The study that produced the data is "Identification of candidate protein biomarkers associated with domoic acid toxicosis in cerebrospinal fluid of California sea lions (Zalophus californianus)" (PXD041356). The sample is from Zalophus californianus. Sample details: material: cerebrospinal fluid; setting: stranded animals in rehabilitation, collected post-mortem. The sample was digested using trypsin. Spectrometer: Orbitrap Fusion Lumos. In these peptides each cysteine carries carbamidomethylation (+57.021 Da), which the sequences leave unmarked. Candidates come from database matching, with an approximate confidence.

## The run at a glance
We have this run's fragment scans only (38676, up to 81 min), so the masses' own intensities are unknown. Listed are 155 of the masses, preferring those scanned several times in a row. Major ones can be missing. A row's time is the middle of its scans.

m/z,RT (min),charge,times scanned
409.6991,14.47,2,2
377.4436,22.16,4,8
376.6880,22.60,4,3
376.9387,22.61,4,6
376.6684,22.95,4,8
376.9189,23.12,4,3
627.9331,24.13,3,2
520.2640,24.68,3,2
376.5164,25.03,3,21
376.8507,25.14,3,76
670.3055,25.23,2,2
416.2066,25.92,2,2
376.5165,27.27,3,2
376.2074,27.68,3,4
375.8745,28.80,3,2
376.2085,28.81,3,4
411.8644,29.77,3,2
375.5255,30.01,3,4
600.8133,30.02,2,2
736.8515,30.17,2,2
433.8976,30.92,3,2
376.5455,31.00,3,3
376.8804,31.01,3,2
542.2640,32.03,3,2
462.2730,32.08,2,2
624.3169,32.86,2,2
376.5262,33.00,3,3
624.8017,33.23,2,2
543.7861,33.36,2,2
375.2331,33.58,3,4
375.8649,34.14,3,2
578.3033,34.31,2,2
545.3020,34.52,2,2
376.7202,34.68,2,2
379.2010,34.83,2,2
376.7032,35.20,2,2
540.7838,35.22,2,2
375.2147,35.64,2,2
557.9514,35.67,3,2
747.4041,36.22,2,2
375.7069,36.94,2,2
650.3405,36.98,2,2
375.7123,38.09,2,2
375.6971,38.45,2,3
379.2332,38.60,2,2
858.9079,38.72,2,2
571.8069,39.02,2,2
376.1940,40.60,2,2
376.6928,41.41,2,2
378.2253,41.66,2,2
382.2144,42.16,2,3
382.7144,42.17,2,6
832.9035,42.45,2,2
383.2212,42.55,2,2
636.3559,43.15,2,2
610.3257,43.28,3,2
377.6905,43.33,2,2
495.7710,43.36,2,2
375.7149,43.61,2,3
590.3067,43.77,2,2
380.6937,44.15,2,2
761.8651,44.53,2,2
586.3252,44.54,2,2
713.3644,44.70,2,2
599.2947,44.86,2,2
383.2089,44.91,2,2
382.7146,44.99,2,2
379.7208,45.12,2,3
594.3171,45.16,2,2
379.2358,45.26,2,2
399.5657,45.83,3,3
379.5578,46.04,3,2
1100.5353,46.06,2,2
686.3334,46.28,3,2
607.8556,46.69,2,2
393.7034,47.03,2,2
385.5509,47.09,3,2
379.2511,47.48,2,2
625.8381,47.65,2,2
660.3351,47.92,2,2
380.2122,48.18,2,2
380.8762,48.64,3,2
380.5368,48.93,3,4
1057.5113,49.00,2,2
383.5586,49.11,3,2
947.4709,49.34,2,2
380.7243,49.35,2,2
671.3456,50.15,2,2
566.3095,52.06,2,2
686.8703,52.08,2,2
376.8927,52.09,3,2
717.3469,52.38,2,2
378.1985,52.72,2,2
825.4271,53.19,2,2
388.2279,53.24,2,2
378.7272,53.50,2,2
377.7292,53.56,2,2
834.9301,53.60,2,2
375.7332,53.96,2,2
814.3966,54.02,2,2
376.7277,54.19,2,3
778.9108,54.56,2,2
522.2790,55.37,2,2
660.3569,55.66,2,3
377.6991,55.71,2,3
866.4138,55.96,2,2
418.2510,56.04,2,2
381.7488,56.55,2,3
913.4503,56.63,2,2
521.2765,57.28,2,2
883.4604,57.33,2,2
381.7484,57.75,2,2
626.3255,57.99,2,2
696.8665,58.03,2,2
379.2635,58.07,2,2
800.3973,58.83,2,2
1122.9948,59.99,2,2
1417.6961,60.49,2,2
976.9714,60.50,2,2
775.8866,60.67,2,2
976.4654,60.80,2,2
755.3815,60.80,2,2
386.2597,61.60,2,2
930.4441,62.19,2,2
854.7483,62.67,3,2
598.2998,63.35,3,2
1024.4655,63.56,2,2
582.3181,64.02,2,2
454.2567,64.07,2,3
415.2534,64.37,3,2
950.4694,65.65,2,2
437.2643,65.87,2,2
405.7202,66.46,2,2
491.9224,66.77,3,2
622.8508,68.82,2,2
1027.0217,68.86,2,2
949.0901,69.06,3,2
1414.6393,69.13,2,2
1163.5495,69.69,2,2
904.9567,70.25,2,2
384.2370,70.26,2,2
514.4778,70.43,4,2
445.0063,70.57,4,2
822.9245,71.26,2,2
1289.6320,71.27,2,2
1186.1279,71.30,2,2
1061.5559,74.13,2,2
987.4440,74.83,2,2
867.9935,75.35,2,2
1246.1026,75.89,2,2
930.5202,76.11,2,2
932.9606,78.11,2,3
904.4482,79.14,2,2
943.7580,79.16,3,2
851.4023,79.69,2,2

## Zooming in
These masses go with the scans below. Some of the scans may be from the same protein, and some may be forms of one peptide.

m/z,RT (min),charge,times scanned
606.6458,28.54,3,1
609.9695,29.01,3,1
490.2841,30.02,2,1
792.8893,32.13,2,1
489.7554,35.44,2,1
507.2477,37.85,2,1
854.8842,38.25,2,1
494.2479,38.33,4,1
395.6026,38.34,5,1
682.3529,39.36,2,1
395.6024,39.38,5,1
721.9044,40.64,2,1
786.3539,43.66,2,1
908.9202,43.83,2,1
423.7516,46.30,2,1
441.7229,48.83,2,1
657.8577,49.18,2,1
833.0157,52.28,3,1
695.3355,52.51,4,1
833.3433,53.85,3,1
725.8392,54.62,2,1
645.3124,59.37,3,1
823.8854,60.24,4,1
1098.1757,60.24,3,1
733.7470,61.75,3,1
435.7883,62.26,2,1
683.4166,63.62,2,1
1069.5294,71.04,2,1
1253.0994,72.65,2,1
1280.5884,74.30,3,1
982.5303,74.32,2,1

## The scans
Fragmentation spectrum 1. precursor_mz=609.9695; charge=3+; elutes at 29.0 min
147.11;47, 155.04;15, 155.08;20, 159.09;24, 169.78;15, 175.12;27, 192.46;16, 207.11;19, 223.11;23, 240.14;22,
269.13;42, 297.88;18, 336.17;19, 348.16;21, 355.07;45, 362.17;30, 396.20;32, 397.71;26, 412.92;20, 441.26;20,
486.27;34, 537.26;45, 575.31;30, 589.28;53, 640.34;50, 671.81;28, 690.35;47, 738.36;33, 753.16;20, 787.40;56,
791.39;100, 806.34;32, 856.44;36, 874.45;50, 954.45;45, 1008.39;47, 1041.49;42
Peptide: KTGQAPGFSYTDANKN[Deamidated]K, probability 70% or KTGQAPGFSYTDAN[Deamidated]KNK, probability 10%
Localization is not certain.
Protein: Cytochrome c (LOC113911261, A0A6J2BHW1), if the peptide is right
Peak labels (first sequence):
* 147.11 = y1
* 155.08 = PG internal
* 396.20 = y7++
* 486.27 = b5
* 575.31 = y5
* 640.34 = b7
* 671.81 = y12++
* 690.35 = y6
* 787.40 = b8
* 791.39 = y7
* 856.44 = b9-H2O
* 954.45 = y8
* 1041.49 = y9

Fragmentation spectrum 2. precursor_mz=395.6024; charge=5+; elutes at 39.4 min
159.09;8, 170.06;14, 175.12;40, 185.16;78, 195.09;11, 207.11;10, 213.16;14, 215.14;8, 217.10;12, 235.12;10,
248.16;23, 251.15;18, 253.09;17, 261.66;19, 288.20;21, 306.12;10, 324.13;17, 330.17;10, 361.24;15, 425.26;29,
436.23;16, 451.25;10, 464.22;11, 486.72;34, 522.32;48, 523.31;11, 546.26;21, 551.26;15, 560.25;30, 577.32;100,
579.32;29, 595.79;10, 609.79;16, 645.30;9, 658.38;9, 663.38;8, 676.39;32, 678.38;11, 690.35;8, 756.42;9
Peptide: HGEHERPEFVAYPHLR, probability 99%
Protein: Cytochrome c oxidase subunit (LOC113922885, A0A6J2D4N9)
Peak labels:
* 175.12 = y1
* 195.09 = b2
* 261.66 = y4++
* 288.20 = y2
* 306.12 = b3-H2O
* 324.13 = b3
* 425.26 = y3
* 486.72 = b8++
* 522.32 = y4
* 560.25 = b9++
* 609.79 = b10++
* 645.30 = b11++
* 756.42 = y6

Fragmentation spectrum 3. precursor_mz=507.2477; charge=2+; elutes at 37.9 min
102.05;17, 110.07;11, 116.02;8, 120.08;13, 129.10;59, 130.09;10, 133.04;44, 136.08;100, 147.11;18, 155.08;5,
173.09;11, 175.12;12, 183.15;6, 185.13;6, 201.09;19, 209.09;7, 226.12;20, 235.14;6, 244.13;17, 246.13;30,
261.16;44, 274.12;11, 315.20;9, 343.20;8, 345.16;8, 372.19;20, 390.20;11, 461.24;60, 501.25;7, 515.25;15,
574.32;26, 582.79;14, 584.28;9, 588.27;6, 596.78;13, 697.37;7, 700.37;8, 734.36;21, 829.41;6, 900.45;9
Peptide: no reliable match
A peptide near this m/z would explain some peaks: KVDKNDEAEYVCIAENK/4 at m/z 507.00, with y1 147.11, y2 261.16, b3 343.20, y3 390.20, y4 461.24, y5 574.32, b6 700.37, b7 829.41, b8 900.45

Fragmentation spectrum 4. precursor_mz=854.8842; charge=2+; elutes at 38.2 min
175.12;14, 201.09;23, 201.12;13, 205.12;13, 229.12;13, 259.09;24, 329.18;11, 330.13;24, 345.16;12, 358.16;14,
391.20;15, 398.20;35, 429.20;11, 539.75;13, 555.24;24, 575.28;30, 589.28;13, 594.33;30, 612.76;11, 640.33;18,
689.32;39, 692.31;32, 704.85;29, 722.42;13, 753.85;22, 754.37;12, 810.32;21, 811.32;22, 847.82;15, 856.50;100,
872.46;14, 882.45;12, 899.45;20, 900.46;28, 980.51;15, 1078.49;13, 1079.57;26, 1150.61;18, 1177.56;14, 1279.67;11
Peptide: HNSHVNPLPTGYEDE, probability 60%
Protein: Cytochrome c oxidase subunit (LOC113922885, A0A6J2D4N9), if the peptide is right
Peak labels:
* 575.28 = b5
* 689.32 = b6
* 810.32 = y7
* 811.32 = y7 iso1
* 899.45 = b8

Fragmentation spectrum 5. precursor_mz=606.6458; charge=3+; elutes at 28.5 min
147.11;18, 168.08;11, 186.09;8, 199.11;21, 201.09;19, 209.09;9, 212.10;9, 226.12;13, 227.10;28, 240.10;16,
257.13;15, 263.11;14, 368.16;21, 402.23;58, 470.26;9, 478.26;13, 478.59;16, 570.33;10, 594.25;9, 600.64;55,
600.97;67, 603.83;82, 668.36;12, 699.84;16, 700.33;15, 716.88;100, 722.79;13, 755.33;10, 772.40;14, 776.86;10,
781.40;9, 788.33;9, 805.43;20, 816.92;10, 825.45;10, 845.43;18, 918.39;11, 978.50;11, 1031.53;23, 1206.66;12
Peptide: QGAEPEPQRPSAPAPGTK, probability 99%
Protein: LOW QUALITY PROTEIN: protein Shroom2 (SHROOM2, A0A6J2E6A0)
Peak labels:
* 147.11 = y1
* 168.08 = b2-H2O
* 186.09 = b2
* 199.11 = EP-CO internal
* 201.09 = AE internal
* 209.09 = EP-H2O internal
* 226.12 = PQ internal
* 227.10 = EP internal
* 240.10 = b3-NH3
* 257.13 = b3
* 368.16 = b4-H2O
* 402.23 = y4
* 570.33 = y6
* 594.25 = b6-H2O
* 600.64 = parent-H2O+++
* 600.97 = parent-NH3+++
* 603.83 = y12++
* 668.36 = y13++
* 699.84 = b14-H2O++
* 700.33 = b14-NH3++
* 716.88 = y14++
* 772.40 = y15-H2O++
* 781.40 = y15++
* 816.92 = y16++
* 825.45 = y9
* 845.43 = y17++
* 1206.66 = y12

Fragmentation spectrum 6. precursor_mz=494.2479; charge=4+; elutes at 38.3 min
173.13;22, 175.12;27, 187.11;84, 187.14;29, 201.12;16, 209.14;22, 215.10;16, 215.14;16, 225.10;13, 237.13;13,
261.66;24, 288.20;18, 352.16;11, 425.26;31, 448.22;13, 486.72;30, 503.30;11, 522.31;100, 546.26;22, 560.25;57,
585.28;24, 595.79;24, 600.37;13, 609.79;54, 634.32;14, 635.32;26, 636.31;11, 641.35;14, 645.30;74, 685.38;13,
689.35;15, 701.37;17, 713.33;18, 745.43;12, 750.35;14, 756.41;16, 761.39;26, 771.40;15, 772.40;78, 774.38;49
The same neutral mass as scan 2, in a different charge state. Shared peaks include scan 2's b10++, b11++, y1, y2, y3, y4, y4++ and y6.
Peptide: HGEHERPEFVAYPHLR, probability 90%
Protein: Cytochrome c oxidase subunit (LOC113922885, A0A6J2D4N9)
Peak labels:
* 175.12 = y1
* 261.66 = y4++
* 288.20 = y2
* 425.26 = y3
* 486.72 = b8++
* 522.31 = y4
* 560.25 = b9++
* 609.79 = b10++
* 645.30 = b11++
* 685.38 = y5
* 756.41 = y6

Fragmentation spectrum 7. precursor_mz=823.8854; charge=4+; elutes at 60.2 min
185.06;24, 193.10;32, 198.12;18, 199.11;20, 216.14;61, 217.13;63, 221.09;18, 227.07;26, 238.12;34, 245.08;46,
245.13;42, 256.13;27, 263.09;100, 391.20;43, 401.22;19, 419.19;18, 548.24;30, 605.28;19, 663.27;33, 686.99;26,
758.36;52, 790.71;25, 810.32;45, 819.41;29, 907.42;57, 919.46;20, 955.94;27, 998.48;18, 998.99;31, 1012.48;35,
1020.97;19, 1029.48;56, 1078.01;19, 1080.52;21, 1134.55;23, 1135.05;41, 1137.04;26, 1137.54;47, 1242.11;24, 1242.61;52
Peptide: SKPFPWGDGNHTLFHNSHVNPLPTGYEDE, probability 60%
Protein: Cytochrome c oxidase subunit (LOC113922885, A0A6J2D4N9), if the peptide is right
Peak labels:
* 198.12 = b2-H2O
* 199.11 = b2-NH3
* 216.14 = b2
* 238.12 = PTG-H2O internal
* 245.08 = y2-H2O
* 256.13 = PTG internal
* 263.09 = y2
* 419.19 = PTGY internal
* 548.24 = PTGYE internal
* 663.27 = PTGYED internal
* 758.36 = b20+++
* 790.71 = b21+++
* 810.32 = y7
* 1137.04 = b20++
* 1137.54 = b20++ iso1
* 1242.11 = b22++
* 1242.61 = b22++ iso1

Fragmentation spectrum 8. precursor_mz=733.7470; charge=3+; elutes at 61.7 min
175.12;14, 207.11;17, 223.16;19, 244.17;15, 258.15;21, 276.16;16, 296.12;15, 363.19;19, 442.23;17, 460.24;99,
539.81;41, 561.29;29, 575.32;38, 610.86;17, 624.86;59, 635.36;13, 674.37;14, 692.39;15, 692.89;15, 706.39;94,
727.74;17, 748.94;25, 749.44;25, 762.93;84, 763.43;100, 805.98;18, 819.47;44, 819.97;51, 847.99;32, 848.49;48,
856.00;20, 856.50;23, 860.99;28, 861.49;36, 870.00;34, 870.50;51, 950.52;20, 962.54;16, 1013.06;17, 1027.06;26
Peptide: no reliable match
A peptide near this m/z would explain some peaks: RREPLPSLEAVYLITPSEK/3 at m/z 733.41, with y2 276.16, y3 363.19, y4 460.24, y6 674.37, b6 749.44, y8 950.52

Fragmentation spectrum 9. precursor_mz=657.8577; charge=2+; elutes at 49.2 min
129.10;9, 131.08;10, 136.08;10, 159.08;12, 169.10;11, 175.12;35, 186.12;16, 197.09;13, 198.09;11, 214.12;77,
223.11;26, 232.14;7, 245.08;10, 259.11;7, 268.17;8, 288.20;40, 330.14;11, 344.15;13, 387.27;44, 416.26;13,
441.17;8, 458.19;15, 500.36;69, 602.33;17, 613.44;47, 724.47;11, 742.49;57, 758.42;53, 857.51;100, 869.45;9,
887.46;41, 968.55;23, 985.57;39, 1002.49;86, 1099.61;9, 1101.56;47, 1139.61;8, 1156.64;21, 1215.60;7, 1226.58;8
Peptide: ASGNQDEILVIR, probability 99%
Protein: Dynamin-1 (DNM1, A0A6J2ETG5)
Peak labels:
* 131.08 = a2
* 159.08 = b2
* 175.12 = y1
* 198.09 = b3-H2O
* 245.08 = DE internal
* 259.11 = SGN internal
* 288.20 = y2
* 330.14 = b4
* 387.27 = y3
* 441.17 = b5-NH3
* 500.36 = y4
* 613.44 = y5
* 724.47 = y6-H2O
* 742.49 = y6
* 857.51 = y7
* 968.55 = y8-NH3
* 985.57 = y8
* 1099.61 = y9
* 1139.61 = y10-NH3
* 1156.64 = y10
Likely also present: VNVDEVGGEALGR/2 at m/z 657.84, with b2 214.12, y2 232.14, y4 416.26, y6 602.33, y8 758.42, y9 887.46, y10 1002.49, y11 1101.56, y12 1215.60

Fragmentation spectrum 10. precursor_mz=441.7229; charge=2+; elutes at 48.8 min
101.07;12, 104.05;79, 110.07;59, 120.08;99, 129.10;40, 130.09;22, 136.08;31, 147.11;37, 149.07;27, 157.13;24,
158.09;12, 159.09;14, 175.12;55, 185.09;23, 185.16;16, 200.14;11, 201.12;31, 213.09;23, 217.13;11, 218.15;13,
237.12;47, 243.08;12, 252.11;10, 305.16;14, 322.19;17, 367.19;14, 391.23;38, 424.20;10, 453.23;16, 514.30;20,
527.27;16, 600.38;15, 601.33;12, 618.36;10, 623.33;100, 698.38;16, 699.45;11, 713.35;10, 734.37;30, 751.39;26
Peptide: MQGLMFR, probability 99%
Protein: Protein FAM136A (FAM136A, A0A6J2FHV5)
Peak labels:
* 101.07 = imm Q
* 104.05 = imm M
* 120.08 = imm F
* 158.09 = y1-NH3
* 175.12 = y1
* 243.08 = b2-NH3
* 305.16 = y2-NH3
* 322.19 = y2
* 453.23 = y3
* 623.33 = y5
* 734.37 = y6-NH3
* 751.39 = y6

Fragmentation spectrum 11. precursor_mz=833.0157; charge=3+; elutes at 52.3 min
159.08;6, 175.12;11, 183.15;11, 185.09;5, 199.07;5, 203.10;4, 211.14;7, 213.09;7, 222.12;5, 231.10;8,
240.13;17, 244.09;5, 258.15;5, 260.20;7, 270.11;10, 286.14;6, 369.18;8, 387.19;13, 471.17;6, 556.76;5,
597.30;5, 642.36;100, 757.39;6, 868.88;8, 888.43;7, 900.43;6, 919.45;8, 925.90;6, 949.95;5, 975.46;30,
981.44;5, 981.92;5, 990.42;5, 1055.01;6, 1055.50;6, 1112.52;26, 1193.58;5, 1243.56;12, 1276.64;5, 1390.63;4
Peptide: ASETEENGSDSFMHSMDPQLER, probability 99%
Protein: Dynamin-1 (DNM1, A0A6J2ETG5)
Peak labels:
* 159.08 = b2
* 175.12 = y1
* 185.09 = DP-CO internal
* 203.10 = ET-CO internal
* 213.09 = DP internal
* 231.10 = ET internal
* 244.09 = EN internal
* 270.11 = b3-H2O
* 471.17 = HSMD internal
* 556.76 = y9++
* 642.36 = y5
* 757.39 = y6
* 868.88 = y15++
* 888.43 = y7
* 925.90 = y16++
* 975.46 = y8
* 990.42 = y17++
* 1112.52 = y9
* 1243.56 = y10
* 1390.63 = y11

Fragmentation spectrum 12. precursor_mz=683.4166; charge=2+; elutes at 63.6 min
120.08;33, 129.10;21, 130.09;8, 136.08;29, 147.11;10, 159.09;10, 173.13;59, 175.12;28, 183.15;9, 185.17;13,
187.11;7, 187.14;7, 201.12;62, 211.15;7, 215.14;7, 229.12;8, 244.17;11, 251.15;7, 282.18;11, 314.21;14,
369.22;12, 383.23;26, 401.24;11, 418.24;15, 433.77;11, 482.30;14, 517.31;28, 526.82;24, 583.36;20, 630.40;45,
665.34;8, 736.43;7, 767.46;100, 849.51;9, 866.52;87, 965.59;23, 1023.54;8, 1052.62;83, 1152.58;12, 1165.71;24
Peptide: SLISVVHLVTAAR, probability 99%
Protein: CDP-diacylglycerol--inositol 3-phosphatidyltransferase (CDIPT, A0A6J2EVH9)
Peak labels:
* 173.13 = a2
* 175.12 = y1
* 187.11 = SV internal
* 201.12 = b2
* 251.15 = HL internal
* 314.21 = b3
* 383.23 = b4-H2O
* 401.24 = b4
* 418.24 = y4
* 433.77 = y8++
* 482.30 = b5-H2O
* 517.31 = y5
* 526.82 = y10++
* 583.36 = y11++
* 630.40 = y6
* 736.43 = b7
* 767.46 = y7
* 849.51 = b8
* 866.52 = y8
* 965.59 = y9
* 1052.62 = y10
* 1165.71 = y11

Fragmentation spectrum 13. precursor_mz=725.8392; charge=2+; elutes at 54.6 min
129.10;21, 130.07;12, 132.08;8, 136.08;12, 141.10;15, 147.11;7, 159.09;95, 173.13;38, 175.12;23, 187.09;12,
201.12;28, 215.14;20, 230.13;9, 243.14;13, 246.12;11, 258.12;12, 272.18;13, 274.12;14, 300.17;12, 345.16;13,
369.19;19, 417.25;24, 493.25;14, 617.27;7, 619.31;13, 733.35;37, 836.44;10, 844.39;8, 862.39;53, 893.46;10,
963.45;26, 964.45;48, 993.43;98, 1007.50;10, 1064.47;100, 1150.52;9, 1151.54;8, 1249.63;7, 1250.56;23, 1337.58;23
Peptide: ISWAMENSDLER, probability 99%
Protein: Phytanoyl-CoA hydroxylase-interacting protein (LOC113924093, A0A6J2DAF6)
Peak labels:
* 159.09 = imm W
* 173.13 = a2
* 175.12 = y1
* 201.12 = b2
* 215.14 = LE-CO internal
* 230.13 = WA-CO internal
* 243.14 = LE internal
* 246.12 = SW-CO internal
* 258.12 = WA internal
* 274.12 = SW internal
* 345.16 = SWA internal
* 369.19 = b3-H2O
* 417.25 = y3
* 617.27 = y10-NH3++
* 619.31 = y5
* 733.35 = y6
* 844.39 = y7-H2O
* 862.39 = y7
* 993.43 = y8
* 1064.47 = y9
* 1250.56 = y10
* 1337.58 = y11

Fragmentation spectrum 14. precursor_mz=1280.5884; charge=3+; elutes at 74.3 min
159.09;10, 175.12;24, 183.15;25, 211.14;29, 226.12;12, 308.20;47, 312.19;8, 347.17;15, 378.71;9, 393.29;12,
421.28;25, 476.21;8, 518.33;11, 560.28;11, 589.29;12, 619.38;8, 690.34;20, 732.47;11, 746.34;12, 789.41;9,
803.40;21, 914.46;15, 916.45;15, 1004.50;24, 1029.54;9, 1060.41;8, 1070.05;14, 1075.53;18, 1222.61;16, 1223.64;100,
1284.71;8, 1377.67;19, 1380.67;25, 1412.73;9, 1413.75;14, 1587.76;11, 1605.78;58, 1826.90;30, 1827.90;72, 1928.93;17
Peptide: QAIDDDCNQTGQMTAGLLDWPQGTFASQVTLEGDR isolated at M+1, probability 90%
Protein: Electron transfer flavoprotein subunit beta (ETFB, A0A6J2FCZ2)
Peak labels:
* 159.09 = imm W
* 175.12 = y1
* 347.17 = y3
* 476.21 = y4
* 589.29 = y5
* 690.34 = y6
* 789.41 = y7
* 803.40 = y15++
* 1004.50 = y9
* 1060.41 = b9
* 1075.53 = y10
* 1222.61 = y11
* 1380.67 = y13
* 1587.76 = y15-H2O
* 1605.78 = y15

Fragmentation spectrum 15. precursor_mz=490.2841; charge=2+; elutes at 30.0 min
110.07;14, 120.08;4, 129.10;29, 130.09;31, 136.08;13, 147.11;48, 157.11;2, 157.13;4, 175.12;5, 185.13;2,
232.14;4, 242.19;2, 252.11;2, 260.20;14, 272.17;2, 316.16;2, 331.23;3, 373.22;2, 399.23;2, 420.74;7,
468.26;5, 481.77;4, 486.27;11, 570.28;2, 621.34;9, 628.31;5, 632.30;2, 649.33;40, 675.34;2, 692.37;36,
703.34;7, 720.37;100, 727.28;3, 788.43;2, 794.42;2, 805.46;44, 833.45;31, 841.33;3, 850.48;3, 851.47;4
Peptide: REISYAIK, probability 99%
Protein: Dynamin-1 (DNM1, A0A6J2ETG5)
Peak labels:
* 129.10 = y1-H2O
* 130.09 = y1-NH3
* 136.08 = imm Y
* 147.11 = y1
* 157.13 = AI-CO internal
* 185.13 = AI internal
* 242.19 = y2-H2O
* 260.20 = y2
* 316.16 = b5-H2O++
* 331.23 = y3
* 399.23 = b3
* 468.26 = b4-H2O
* 481.77 = parent-NH3++
* 486.27 = b4
* 621.34 = a5
* 632.30 = b5-NH3
* 649.33 = b5
* 692.37 = a6
* 703.34 = b6-NH3
* 720.37 = b6
* 805.46 = a7
* 833.45 = b7

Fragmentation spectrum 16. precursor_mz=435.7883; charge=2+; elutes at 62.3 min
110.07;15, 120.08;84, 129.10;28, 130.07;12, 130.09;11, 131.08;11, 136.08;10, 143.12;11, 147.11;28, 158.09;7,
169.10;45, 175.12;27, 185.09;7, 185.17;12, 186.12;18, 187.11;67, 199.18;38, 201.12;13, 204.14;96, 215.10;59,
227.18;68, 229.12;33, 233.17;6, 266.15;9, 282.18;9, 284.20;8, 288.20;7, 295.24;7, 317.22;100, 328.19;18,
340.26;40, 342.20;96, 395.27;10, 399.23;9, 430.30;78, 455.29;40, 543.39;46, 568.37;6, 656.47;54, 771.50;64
Peptide: VDLLLLGK, probability 99%
Protein: Electron transfer flavoprotein subunit beta (ETFB, A0A6J2FCZ2)
Peak labels:
* 129.10 = y1-H2O
* 130.09 = y1-NH3
* 147.11 = y1
* 186.12 = y2-H2O
* 187.11 = a2
* 199.18 = LL-CO internal
* 201.12 = DL-CO internal
* 204.14 = y2
* 215.10 = b2
* 227.18 = LL internal
* 229.12 = DL internal
* 284.20 = LLG internal
* 317.22 = y3
* 328.19 = b3
* 340.26 = LLL internal
* 342.20 = DLL internal
* 430.30 = y4
* 455.29 = DLLL internal
* 543.39 = y5
* 656.47 = y6
* 771.50 = y7

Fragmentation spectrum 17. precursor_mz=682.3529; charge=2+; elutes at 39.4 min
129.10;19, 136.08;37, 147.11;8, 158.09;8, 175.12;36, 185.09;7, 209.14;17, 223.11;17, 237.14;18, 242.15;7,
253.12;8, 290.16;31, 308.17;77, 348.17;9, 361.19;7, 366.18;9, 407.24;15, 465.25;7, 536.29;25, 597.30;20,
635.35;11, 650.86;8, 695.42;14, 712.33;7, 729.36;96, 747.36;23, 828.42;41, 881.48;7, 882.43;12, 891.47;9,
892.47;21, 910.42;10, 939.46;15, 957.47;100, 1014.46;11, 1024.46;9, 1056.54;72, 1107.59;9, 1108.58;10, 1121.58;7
Peptide: GIHVEVPAAEADR, probability 99%
Protein: Electron transfer flavoprotein subunit beta (ETFB, A0A6J2FCZ2)
Peak labels:
* 158.09 = y1-NH3
* 175.12 = y1
* 209.14 = HV-CO internal
* 237.14 = HV internal
* 290.16 = b3-H2O
* 308.17 = b3
* 348.17 = HVE-H2O internal
* 361.19 = y3
* 366.18 = HVE internal
* 407.24 = b4
* 465.25 = HVEV internal
* 536.29 = b5
* 597.30 = y11++
* 635.35 = b6
* 712.33 = y7-NH3
* 729.36 = y7
* 828.42 = y8
* 939.46 = y9-H2O
* 957.47 = y9
* 1056.54 = y10

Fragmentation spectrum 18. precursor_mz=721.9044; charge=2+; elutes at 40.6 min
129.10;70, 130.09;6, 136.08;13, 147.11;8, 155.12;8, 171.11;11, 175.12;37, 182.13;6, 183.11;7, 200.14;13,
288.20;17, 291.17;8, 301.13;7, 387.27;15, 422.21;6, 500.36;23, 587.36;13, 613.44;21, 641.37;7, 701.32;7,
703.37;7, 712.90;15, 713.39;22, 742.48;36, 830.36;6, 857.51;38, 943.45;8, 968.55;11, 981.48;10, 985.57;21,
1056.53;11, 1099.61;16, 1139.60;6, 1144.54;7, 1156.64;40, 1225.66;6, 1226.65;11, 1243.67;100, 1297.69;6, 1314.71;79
Compared with scan 9, this peptide measures about 128.09 Da heavier. Recurring here: scan 9's y3, y4, y5, y6, y7, y8, y9 and y10.
Peptide: KASGNQDEILVIR, probability 99%
Protein: Dynamin-1 (DNM1, A0A6J2ETG5)
Peak labels:
* 175.12 = y1
* 182.13 = b2-H2O
* 183.11 = b2-NH3
* 200.14 = b2
* 288.20 = y2
* 387.27 = y3
* 500.36 = y4
* 613.44 = y5
* 701.32 = b7
* 712.90 = parent-H2O++
* 713.39 = parent-NH3++
* 742.48 = y6
* 830.36 = b8
* 857.51 = y7
* 943.45 = b9
* 968.55 = y8-NH3
* 985.57 = y8
* 1056.53 = b10
* 1099.61 = y9
* 1156.64 = y10
* 1225.66 = y11-H2O
* 1226.65 = y11-NH3
* 1243.67 = y11
* 1297.69 = y12-NH3
* 1314.71 = y12

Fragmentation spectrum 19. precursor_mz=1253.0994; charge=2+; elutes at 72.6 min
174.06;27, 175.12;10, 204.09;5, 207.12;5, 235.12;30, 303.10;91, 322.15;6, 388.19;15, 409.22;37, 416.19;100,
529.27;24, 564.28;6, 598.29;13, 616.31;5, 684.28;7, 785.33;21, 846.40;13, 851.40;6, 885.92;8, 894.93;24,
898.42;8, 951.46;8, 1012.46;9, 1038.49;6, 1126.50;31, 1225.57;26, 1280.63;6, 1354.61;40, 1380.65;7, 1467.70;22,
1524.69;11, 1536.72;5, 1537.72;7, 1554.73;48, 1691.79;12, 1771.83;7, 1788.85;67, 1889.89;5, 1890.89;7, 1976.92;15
Peptide: [Acetyl]-MELLSTPHSIEVNNITCDSFR, probability 99%
Protein: Phytanoyl-CoA hydroxylase-interacting protein (LOC113924093, A0A6J2DAF6)
Peak labels:
* 174.06 = b1
* 175.12 = y1
* 207.12 = PH-CO internal
* 235.12 = PH internal
* 303.10 = b2
* 322.15 = PHS internal
* 388.19 = a3
* 409.22 = y3
* 416.19 = b3
* 529.27 = b4
* 564.28 = PHSIE internal
* 598.29 = b5-H2O
* 616.31 = b5
* 684.28 = y5
* 785.33 = y6
* 846.40 = y14++
* 885.92 = y15-H2O++
* 894.93 = y15++
* 898.42 = y7
* 951.46 = b8
* 1012.46 = y8
* 1038.49 = b9
* 1126.50 = y9
* 1225.57 = y10
* 1280.63 = b11
* 1354.61 = y11
* 1467.70 = y12
* 1536.72 = y13-H2O
* 1537.72 = y13-H2O iso1
* 1554.73 = y13
* 1691.79 = y14
* 1788.85 = y15
* 1889.89 = y16
* 1890.89 = y16 iso1
* 1976.92 = y17

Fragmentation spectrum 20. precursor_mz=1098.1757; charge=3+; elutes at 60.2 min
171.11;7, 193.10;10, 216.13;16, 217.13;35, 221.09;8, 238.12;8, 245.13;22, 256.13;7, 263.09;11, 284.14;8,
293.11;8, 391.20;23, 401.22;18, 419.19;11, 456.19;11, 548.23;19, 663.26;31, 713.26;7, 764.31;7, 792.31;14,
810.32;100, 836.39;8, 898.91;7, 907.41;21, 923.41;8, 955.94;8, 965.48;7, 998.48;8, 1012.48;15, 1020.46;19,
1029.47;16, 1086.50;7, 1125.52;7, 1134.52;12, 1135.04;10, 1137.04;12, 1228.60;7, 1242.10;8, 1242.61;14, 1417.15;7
Peptide: SKPFPWGDGNHTLFHNSHVNPLPTGYEDE, probability 90%
Protein: Cytochrome c oxidase subunit (LOC113922885, A0A6J2D4N9)
Peak labels:
* 216.13 = b2
* 238.12 = PTG-H2O internal
* 256.13 = PTG internal
* 263.09 = y2
* 419.19 = PTGY internal
* 456.19 = PWGD internal
* 548.23 = PTGYE internal
* 663.26 = PTGYED internal
* 713.26 = y6
* 792.31 = y7-H2O
* 810.32 = y7
* 923.41 = y8
* 1020.46 = y9
* 1086.50 = b10
* 1137.04 = b20++
* 1242.10 = b22++
* 1242.61 = b22++ iso1
* 1417.15 = y25++

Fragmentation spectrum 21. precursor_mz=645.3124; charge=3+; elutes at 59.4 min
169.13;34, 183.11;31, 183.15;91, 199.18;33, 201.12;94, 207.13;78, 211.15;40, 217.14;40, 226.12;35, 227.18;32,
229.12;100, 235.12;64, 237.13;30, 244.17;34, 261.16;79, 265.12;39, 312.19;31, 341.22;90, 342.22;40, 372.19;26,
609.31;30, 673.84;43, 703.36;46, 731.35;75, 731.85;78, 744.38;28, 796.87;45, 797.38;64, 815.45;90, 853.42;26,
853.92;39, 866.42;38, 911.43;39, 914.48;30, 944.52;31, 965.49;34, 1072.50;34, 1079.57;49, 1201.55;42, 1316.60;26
Peptide: LDLMDEGTDARDVLENK, probability 90%
Protein: Dynamin-1 (DNM1, A0A6J2ETG5)
Peak labels:
* 201.12 = a2
* 229.12 = b2
* 261.16 = y2
* 372.19 = y3-H2O
* 609.31 = y11++
* 673.84 = y12++
* 731.35 = y13++
* 731.85 = y13++ iso1
* 796.87 = y14++
* 797.38 = y14++ iso1
* 853.42 = y15++
* 853.92 = y15++ iso1
* 944.52 = y8

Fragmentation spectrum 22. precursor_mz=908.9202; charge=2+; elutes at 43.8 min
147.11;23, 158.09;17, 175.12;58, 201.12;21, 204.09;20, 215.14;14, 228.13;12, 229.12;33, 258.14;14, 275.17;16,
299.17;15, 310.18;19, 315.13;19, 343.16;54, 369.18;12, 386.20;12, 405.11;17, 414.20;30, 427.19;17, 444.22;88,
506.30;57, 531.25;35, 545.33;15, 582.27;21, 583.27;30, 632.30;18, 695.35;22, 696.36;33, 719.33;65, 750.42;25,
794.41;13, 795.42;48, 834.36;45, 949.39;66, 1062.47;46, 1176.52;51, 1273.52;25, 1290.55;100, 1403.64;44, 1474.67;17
Peptide: VENALNNLDDSTSPGDR, probability 99%
Protein: LOW QUALITY PROTEIN: protein Shroom2 (SHROOM2, A0A6J2E6A0)
Peak labels:
* 158.09 = y1-NH3
* 175.12 = y1
* 201.12 = a2
* 228.13 = LN internal
* 229.12 = b2
* 299.17 = NAL internal
* 315.13 = ENA internal
* 343.16 = b3
* 386.20 = a4
* 414.20 = b4
* 427.19 = y4-NH3
* 444.22 = y4
* 531.25 = y5
* 632.30 = y6
* 719.33 = y7
* 834.36 = y8
* 949.39 = y9
* 1062.47 = y10
* 1176.52 = y11
* 1273.52 = y12-NH3
* 1290.55 = y12
* 1403.64 = y13
* 1474.67 = y14

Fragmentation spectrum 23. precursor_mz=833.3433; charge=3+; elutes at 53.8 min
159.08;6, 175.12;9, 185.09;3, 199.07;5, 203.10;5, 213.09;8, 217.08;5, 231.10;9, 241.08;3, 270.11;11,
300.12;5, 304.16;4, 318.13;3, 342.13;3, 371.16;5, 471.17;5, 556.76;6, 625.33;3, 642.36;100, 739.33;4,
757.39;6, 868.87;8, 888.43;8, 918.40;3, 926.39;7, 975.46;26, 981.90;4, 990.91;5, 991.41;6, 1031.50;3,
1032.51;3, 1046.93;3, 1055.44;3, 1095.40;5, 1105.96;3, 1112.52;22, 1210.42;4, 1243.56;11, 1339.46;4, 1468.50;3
Relative to scan 11, the neutral mass is about 0.98 Da heavier. Recurring here: scan 11's y5, y6, y7, y8, y9, y9++, y10 and y15++. Shifted by that mass, divided by the ion's charge: that scan's y16++ to 926.39, y17++ to 990.91.
Peptide: ASETEEN[Deamidated]GSDSFMHSMDPQLER, probability 99%
Protein: Dynamin-1 (DNM1, A0A6J2ETG5)
Peak labels:
* 159.08 = b2
* 175.12 = y1
* 185.09 = DP-CO internal
* 199.07 = SE-H2O internal
* 203.10 = ET-CO internal
* 213.09 = DP internal
* 217.08 = SE internal
* 231.10 = ET internal
* 270.11 = b3-H2O
* 300.12 = SET-H2O internal
* 304.16 = y2
* 318.13 = SET internal
* 371.16 = b4-H2O
* 471.17 = HSMD internal
* 556.76 = y9++
* 625.33 = y5-NH3
* 642.36 = y5
* 739.33 = y12++
* 757.39 = y6
* 868.87 = y15++
* 888.43 = y7
* 926.39 = y16++
* 975.46 = y8
* 981.90 = y17-H2O++
* 990.91 = y17++
* 991.41 = y17++ iso1
* 1055.44 = y18++
* 1105.96 = y19++
* 1112.52 = y9
* 1243.56 = y10

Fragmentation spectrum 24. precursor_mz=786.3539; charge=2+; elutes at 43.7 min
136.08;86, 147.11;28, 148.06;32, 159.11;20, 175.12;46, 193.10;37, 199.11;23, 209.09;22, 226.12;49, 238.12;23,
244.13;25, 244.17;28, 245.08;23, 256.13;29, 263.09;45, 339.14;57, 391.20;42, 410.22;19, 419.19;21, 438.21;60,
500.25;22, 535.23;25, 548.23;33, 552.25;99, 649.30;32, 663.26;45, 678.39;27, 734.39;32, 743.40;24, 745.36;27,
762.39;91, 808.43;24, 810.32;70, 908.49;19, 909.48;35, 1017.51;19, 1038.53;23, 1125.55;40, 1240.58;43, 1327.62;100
Peptide: NSHVNPLPTGYEDE, probability 99%
Protein: Cytochrome c oxidase subunit (LOC113922885, A0A6J2D4N9)
Peak labels:
* 136.08 = imm Y
* 148.06 = y1
* 199.11 = PT internal
* 238.12 = PTG-H2O internal
* 245.08 = y2-H2O
* 256.13 = PTG internal
* 263.09 = y2
* 339.14 = b3
* 419.19 = PTGY internal
* 438.21 = b4
* 500.25 = b10-H2O++
* 535.23 = b5-NH3
* 548.23 = PTGYE internal
* 552.25 = b5
* 649.30 = b6
* 663.26 = PTGYED internal
* 745.36 = b7-NH3
* 762.39 = b7
* 810.32 = y7
* 1017.51 = b10

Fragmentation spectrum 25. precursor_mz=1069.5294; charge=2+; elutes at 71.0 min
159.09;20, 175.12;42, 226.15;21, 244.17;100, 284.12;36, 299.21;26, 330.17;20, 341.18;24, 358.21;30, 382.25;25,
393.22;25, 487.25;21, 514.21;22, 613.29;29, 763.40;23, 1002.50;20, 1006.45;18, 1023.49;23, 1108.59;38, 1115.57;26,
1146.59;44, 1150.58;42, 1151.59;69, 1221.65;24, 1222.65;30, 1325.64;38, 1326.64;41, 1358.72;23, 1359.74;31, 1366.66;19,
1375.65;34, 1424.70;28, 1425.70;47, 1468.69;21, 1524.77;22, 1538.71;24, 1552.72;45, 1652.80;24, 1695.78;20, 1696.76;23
Peptide: KGITWGEETLMEYLENPK, probability 99%
Protein: Cytochrome c (LOC113911261, A0A6J2BHW1)
Peak labels:
* 159.09 = imm W
* 226.15 = y2-H2O
* 244.17 = y2
* 299.21 = b3
* 341.18 = y3-NH3
* 358.21 = y3
* 382.25 = b4-H2O
* 487.25 = y4
* 763.40 = y6
* 1002.50 = b9
* 1006.45 = y8-NH3
* 1023.49 = y8
* 1115.57 = b10
* 1366.66 = y11
* 1375.65 = b12
* 1538.71 = b13
* 1552.72 = y13

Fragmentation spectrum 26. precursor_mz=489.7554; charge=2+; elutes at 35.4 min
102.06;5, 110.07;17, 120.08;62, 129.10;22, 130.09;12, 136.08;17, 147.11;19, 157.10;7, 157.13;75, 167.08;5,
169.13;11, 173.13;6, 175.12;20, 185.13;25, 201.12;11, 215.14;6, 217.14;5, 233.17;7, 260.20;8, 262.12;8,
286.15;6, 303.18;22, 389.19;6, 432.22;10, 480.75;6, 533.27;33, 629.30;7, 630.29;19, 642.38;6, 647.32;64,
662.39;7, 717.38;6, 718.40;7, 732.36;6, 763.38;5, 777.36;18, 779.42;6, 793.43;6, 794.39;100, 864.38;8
Peptide: ALFNTEQR, probability 80% or AIFNTEQR, probability 15%
The I/L forms fit the peaks equally well.
Protein: Dynamin-1 (DNM1, A0A6J2ETG5)
Peak labels (first sequence):
* 102.06 = imm E
* 120.08 = imm F
* 157.13 = a2
* 175.12 = y1
* 185.13 = b2
* 262.12 = FN internal
* 286.15 = y2-NH3
* 303.18 = y2
* 389.19 = y6-NH3++
* 432.22 = y3
* 480.75 = parent-H2O++
* 533.27 = y4
* 629.30 = y5-H2O
* 630.29 = y5-NH3
* 647.32 = y5
* 777.36 = y6-NH3
* 794.39 = y6

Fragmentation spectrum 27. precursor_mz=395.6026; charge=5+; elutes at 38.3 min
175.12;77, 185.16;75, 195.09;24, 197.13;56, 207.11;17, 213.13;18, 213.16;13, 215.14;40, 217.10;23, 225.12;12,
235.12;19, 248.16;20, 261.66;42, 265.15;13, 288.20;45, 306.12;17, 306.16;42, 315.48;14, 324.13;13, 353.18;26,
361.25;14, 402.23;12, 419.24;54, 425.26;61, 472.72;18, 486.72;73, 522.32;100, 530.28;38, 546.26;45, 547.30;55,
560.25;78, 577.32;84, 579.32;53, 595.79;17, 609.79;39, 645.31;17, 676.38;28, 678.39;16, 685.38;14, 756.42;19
The same precursor as scan 2. Recurring here: that scan's b10++, b11++, y1, y2, y3, y4, y4++ and y6.
Peptide: HGEHERPEFVAYPHLR, probability 99%
Protein: Cytochrome c oxidase subunit (LOC113922885, A0A6J2D4N9)
Peak labels:
* 175.12 = y1
* 195.09 = b2
* 213.13 = y3++
* 235.12 = PH internal
* 261.66 = y4++
* 288.20 = y2
* 306.12 = b3-H2O
* 324.13 = b3
* 425.26 = y3
* 486.72 = b8++
* 522.32 = y4
* 560.25 = b9++
* 609.79 = b10++
* 645.31 = b11++
* 685.38 = y5
* 756.42 = y6

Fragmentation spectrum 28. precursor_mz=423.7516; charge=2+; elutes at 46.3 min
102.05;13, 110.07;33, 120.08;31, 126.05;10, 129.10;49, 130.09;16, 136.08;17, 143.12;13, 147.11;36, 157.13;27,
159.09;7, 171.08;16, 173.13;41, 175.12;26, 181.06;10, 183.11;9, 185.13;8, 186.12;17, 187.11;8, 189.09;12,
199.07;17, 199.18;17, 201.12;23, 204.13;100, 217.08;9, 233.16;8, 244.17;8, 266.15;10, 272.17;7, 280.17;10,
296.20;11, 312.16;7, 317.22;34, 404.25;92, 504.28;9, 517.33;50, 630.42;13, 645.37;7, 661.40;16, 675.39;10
Peptide: ESLLSIGK, probability 80% or ESLVTLGK, probability 20%
Different peptides fit this precursor.
Protein: Protein FAM136A (FAM136A, A0A6J2FHV5), if the peptide is right
Peak labels (first sequence):
* 102.05 = a1
* 129.10 = y1-H2O
* 130.09 = y1-NH3
* 147.11 = y1
* 173.13 = SL-CO internal
* 183.11 = SL-H2O internal
* 186.12 = y2-H2O
* 187.11 = y2-NH3
* 189.09 = a2
* 199.07 = b2-H2O
* 201.12 = SL internal
* 204.13 = y2
* 217.08 = b2
* 312.16 = b3-H2O
* 317.22 = y3
* 404.25 = y4
* 517.33 = y5
* 630.42 = y6

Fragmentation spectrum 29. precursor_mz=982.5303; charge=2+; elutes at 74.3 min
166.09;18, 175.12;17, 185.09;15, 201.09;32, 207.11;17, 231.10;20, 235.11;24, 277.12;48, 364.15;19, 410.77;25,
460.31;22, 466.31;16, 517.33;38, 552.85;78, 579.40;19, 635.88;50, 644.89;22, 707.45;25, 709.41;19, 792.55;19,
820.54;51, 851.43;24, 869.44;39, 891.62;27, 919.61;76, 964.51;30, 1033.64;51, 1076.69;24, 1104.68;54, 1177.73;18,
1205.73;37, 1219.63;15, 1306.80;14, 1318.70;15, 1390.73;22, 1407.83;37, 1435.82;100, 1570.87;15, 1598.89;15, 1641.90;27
Peptide: RPLVLQLVNATTEYAEF, probability 99%
Protein: Dynamin-1 (DNM1, A0A6J2ETG5)
Peak labels:
* 166.09 = y1
* 201.09 = AE internal
* 207.11 = YA-CO internal
* 231.10 = TE internal
* 235.11 = YA internal
* 277.12 = y2-H2O
* 364.15 = EYA internal
* 460.31 = b8++
* 466.31 = b4
* 517.33 = b9++
* 552.85 = b10++
* 579.40 = b5
* 644.89 = b12-H2O++
* 707.45 = b6
* 709.41 = b13-H2O++
* 792.55 = a7
* 820.54 = b7
* 891.62 = a8
* 919.61 = b8
* 1033.64 = b9
* 1076.69 = a10
* 1104.68 = b10
* 1177.73 = a11
* 1205.73 = b11
* 1306.80 = b12
* 1407.83 = a13
* 1435.82 = b13
* 1598.89 = b14

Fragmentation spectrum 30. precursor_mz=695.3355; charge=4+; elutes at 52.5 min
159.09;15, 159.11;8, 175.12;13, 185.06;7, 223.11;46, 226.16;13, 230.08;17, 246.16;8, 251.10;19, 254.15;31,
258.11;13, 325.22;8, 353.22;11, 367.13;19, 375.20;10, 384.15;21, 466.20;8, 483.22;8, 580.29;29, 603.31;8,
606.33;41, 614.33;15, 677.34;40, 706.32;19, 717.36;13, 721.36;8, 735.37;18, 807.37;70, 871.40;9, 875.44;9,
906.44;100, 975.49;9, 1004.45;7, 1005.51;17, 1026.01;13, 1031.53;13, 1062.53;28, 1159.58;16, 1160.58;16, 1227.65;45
Peptide: SYYSVQTAEWQAHPVYGSHTTLPR, probability 90%
Protein: Prenylcysteine oxidase-like (PCYOX1L, A0A6J2E3G4)
Peak labels:
* 159.09 = imm W
* 175.12 = y1
* 223.11 = a2
* 251.10 = b2
* 614.33 = y11++
* 875.44 = y15++
* 975.49 = y17++
* 1026.01 = y18++
* 1031.53 = y9
* 1227.65 = y11

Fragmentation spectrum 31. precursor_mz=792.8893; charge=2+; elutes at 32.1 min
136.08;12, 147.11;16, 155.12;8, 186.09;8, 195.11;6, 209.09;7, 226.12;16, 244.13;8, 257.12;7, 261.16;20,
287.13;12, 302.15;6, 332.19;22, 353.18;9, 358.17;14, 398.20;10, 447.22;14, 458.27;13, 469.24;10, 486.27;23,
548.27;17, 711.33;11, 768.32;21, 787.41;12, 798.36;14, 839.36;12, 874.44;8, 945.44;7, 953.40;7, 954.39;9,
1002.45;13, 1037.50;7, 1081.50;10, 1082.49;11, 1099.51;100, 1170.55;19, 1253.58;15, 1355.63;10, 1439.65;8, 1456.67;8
Peptide: KTGQAPGFSYTDANK, probability 99%
Protein: Cytochrome c (LOC113911261, A0A6J2BHW1)
Peak labels:
* 136.08 = imm Y
* 147.11 = y1
* 186.09 = GQ internal
* 226.12 = APG internal
* 244.13 = y2-NH3
* 257.12 = GQA internal
* 261.16 = y2
* 287.13 = TGQ internal
* 302.15 = PGF internal
* 332.19 = y3
* 358.17 = TGQA internal
* 398.20 = b4-NH3
* 447.22 = y4
* 458.27 = a5
* 469.24 = b5-NH3
* 486.27 = b5
* 548.27 = y5
* 711.33 = y6
* 787.41 = b8
* 798.36 = y7
* 874.44 = b9
* 945.44 = y8
* 1002.45 = y9
* 1037.50 = b10
* 1081.50 = y10-H2O
* 1082.49 = y10-NH3
* 1099.51 = y10
* 1170.55 = y11
* 1253.58 = b12
* 1355.63 = y13
* 1439.65 = y14-NH3
* 1456.67 = y14

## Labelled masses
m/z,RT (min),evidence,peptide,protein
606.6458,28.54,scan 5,QGAEPEPQRPSAPAPGTK,SHROOM2
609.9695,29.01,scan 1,KTGQAPGFSYTDANKN[Deamidated]K (uncertain),"Cytochrome c (A0A6J2BHW1), if the peptide is right"
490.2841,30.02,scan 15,REISYAIK,DNM1
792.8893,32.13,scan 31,KTGQAPGFSYTDANK,Cytochrome c (A0A6J2BHW1)
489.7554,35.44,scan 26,ALFNTEQR (I or L uncertain),DNM1
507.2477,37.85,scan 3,unassigned,-
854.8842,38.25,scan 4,HNSHVNPLPTGYEDE (uncertain),"Cytochrome c oxidase subunit (A0A6J2D4N9), if the peptide is right"
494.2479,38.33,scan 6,HGEHERPEFVAYPHLR,Cytochrome c oxidase subunit (A0A6J2D4N9)
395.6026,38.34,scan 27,HGEHERPEFVAYPHLR,Cytochrome c oxidase subunit (A0A6J2D4N9)
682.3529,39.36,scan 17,GIHVEVPAAEADR,ETFB
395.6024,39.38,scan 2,HGEHERPEFVAYPHLR,Cytochrome c oxidase subunit (A0A6J2D4N9)
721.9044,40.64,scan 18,KASGNQDEILVIR,DNM1
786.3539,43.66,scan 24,NSHVNPLPTGYEDE,Cytochrome c oxidase subunit (A0A6J2D4N9)
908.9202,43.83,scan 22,VENALNNLDDSTSPGDR,SHROOM2
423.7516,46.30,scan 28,ESLLSIGK (uncertain),"FAM136A, if the peptide is right"
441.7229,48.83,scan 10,MQGLMFR,FAM136A
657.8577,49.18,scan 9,ASGNQDEILVIR,DNM1
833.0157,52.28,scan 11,ASETEENGSDSFMHSMDPQLER,DNM1
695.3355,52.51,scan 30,SYYSVQTAEWQAHPVYGSHTTLPR,PCYOX1L
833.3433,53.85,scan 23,ASETEEN[Deamidated]GSDSFMHSMDPQLER,DNM1
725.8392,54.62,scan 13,ISWAMENSDLER,Phytanoyl-CoA hydroxylase-interacting protein (A0A6J2DAF6)
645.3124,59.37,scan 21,LDLMDEGTDARDVLENK,DNM1
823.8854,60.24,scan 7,SKPFPWGDGNHTLFHNSHVNPLPTGYEDE (uncertain),"Cytochrome c oxidase subunit (A0A6J2D4N9), if the peptide is right"
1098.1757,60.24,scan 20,SKPFPWGDGNHTLFHNSHVNPLPTGYEDE,Cytochrome c oxidase subunit (A0A6J2D4N9)
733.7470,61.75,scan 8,unassigned,-
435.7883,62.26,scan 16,VDLLLLGK,ETFB
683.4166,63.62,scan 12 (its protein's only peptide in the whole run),SLISVVHLVTAAR,CDIPT (rests on one peptide)
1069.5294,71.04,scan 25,KGITWGEETLMEYLENPK,Cytochrome c (A0A6J2BHW1)
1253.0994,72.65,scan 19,[Acetyl]-MELLSTPHSIEVNNITCDSFR,Phytanoyl-CoA hydroxylase-interacting protein (A0A6J2DAF6)
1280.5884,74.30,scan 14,QAIDDDCNQTGQMTAGLLDWPQGTFASQVTLEGDR isolated at M+1,ETFB
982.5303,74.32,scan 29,RPLVLQLVNATTEYAEF,DNM1

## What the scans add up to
- Scans 2, 6, 20, 24 and 27: 3 peptides of Cytochrome c oxidase subunit (LOC113922885, A0A6J2D4N9). These scans cover residues 63-78 and 81-109 of its 109 residues. Scans 4 and 7 may belong here too.
- Scans 5 and 22: 2 peptides of LOW QUALITY PROTEIN: protein Shroom2 (SHROOM2, A0A6J2E6A0). These scans cover residues 1307-1324 and 1544-1560 of its 1648 residues.
- Scans 9, 11, 15, 18, 21, 23, 26 and 29: 7 peptides of Dynamin-1 (DNM1, A0A6J2ETG5). These scans cover residues 67-83, 207-223, 386-393, 510-522, 587-594 and 636-657 of its 868 residues.
- Scans 13 and 19: 2 peptides of Phytanoyl-CoA hydroxylase-interacting protein (LOC113924093, A0A6J2DAF6). These scans cover residues 1-33 of its 330 residues.
- Scans 14, 16 and 17: 3 peptides of Electron transfer flavoprotein subunit beta (ETFB, A0A6J2FCZ2). These scans cover residues 86-98 and 117-159 of its 255 residues.
- Scans 25 and 31: 2 peptides of Cytochrome c (LOC113911261, A0A6J2BHW1). These scans cover residues 40-54 and 56-73 of its 105 residues. Scan 1 may belong here too.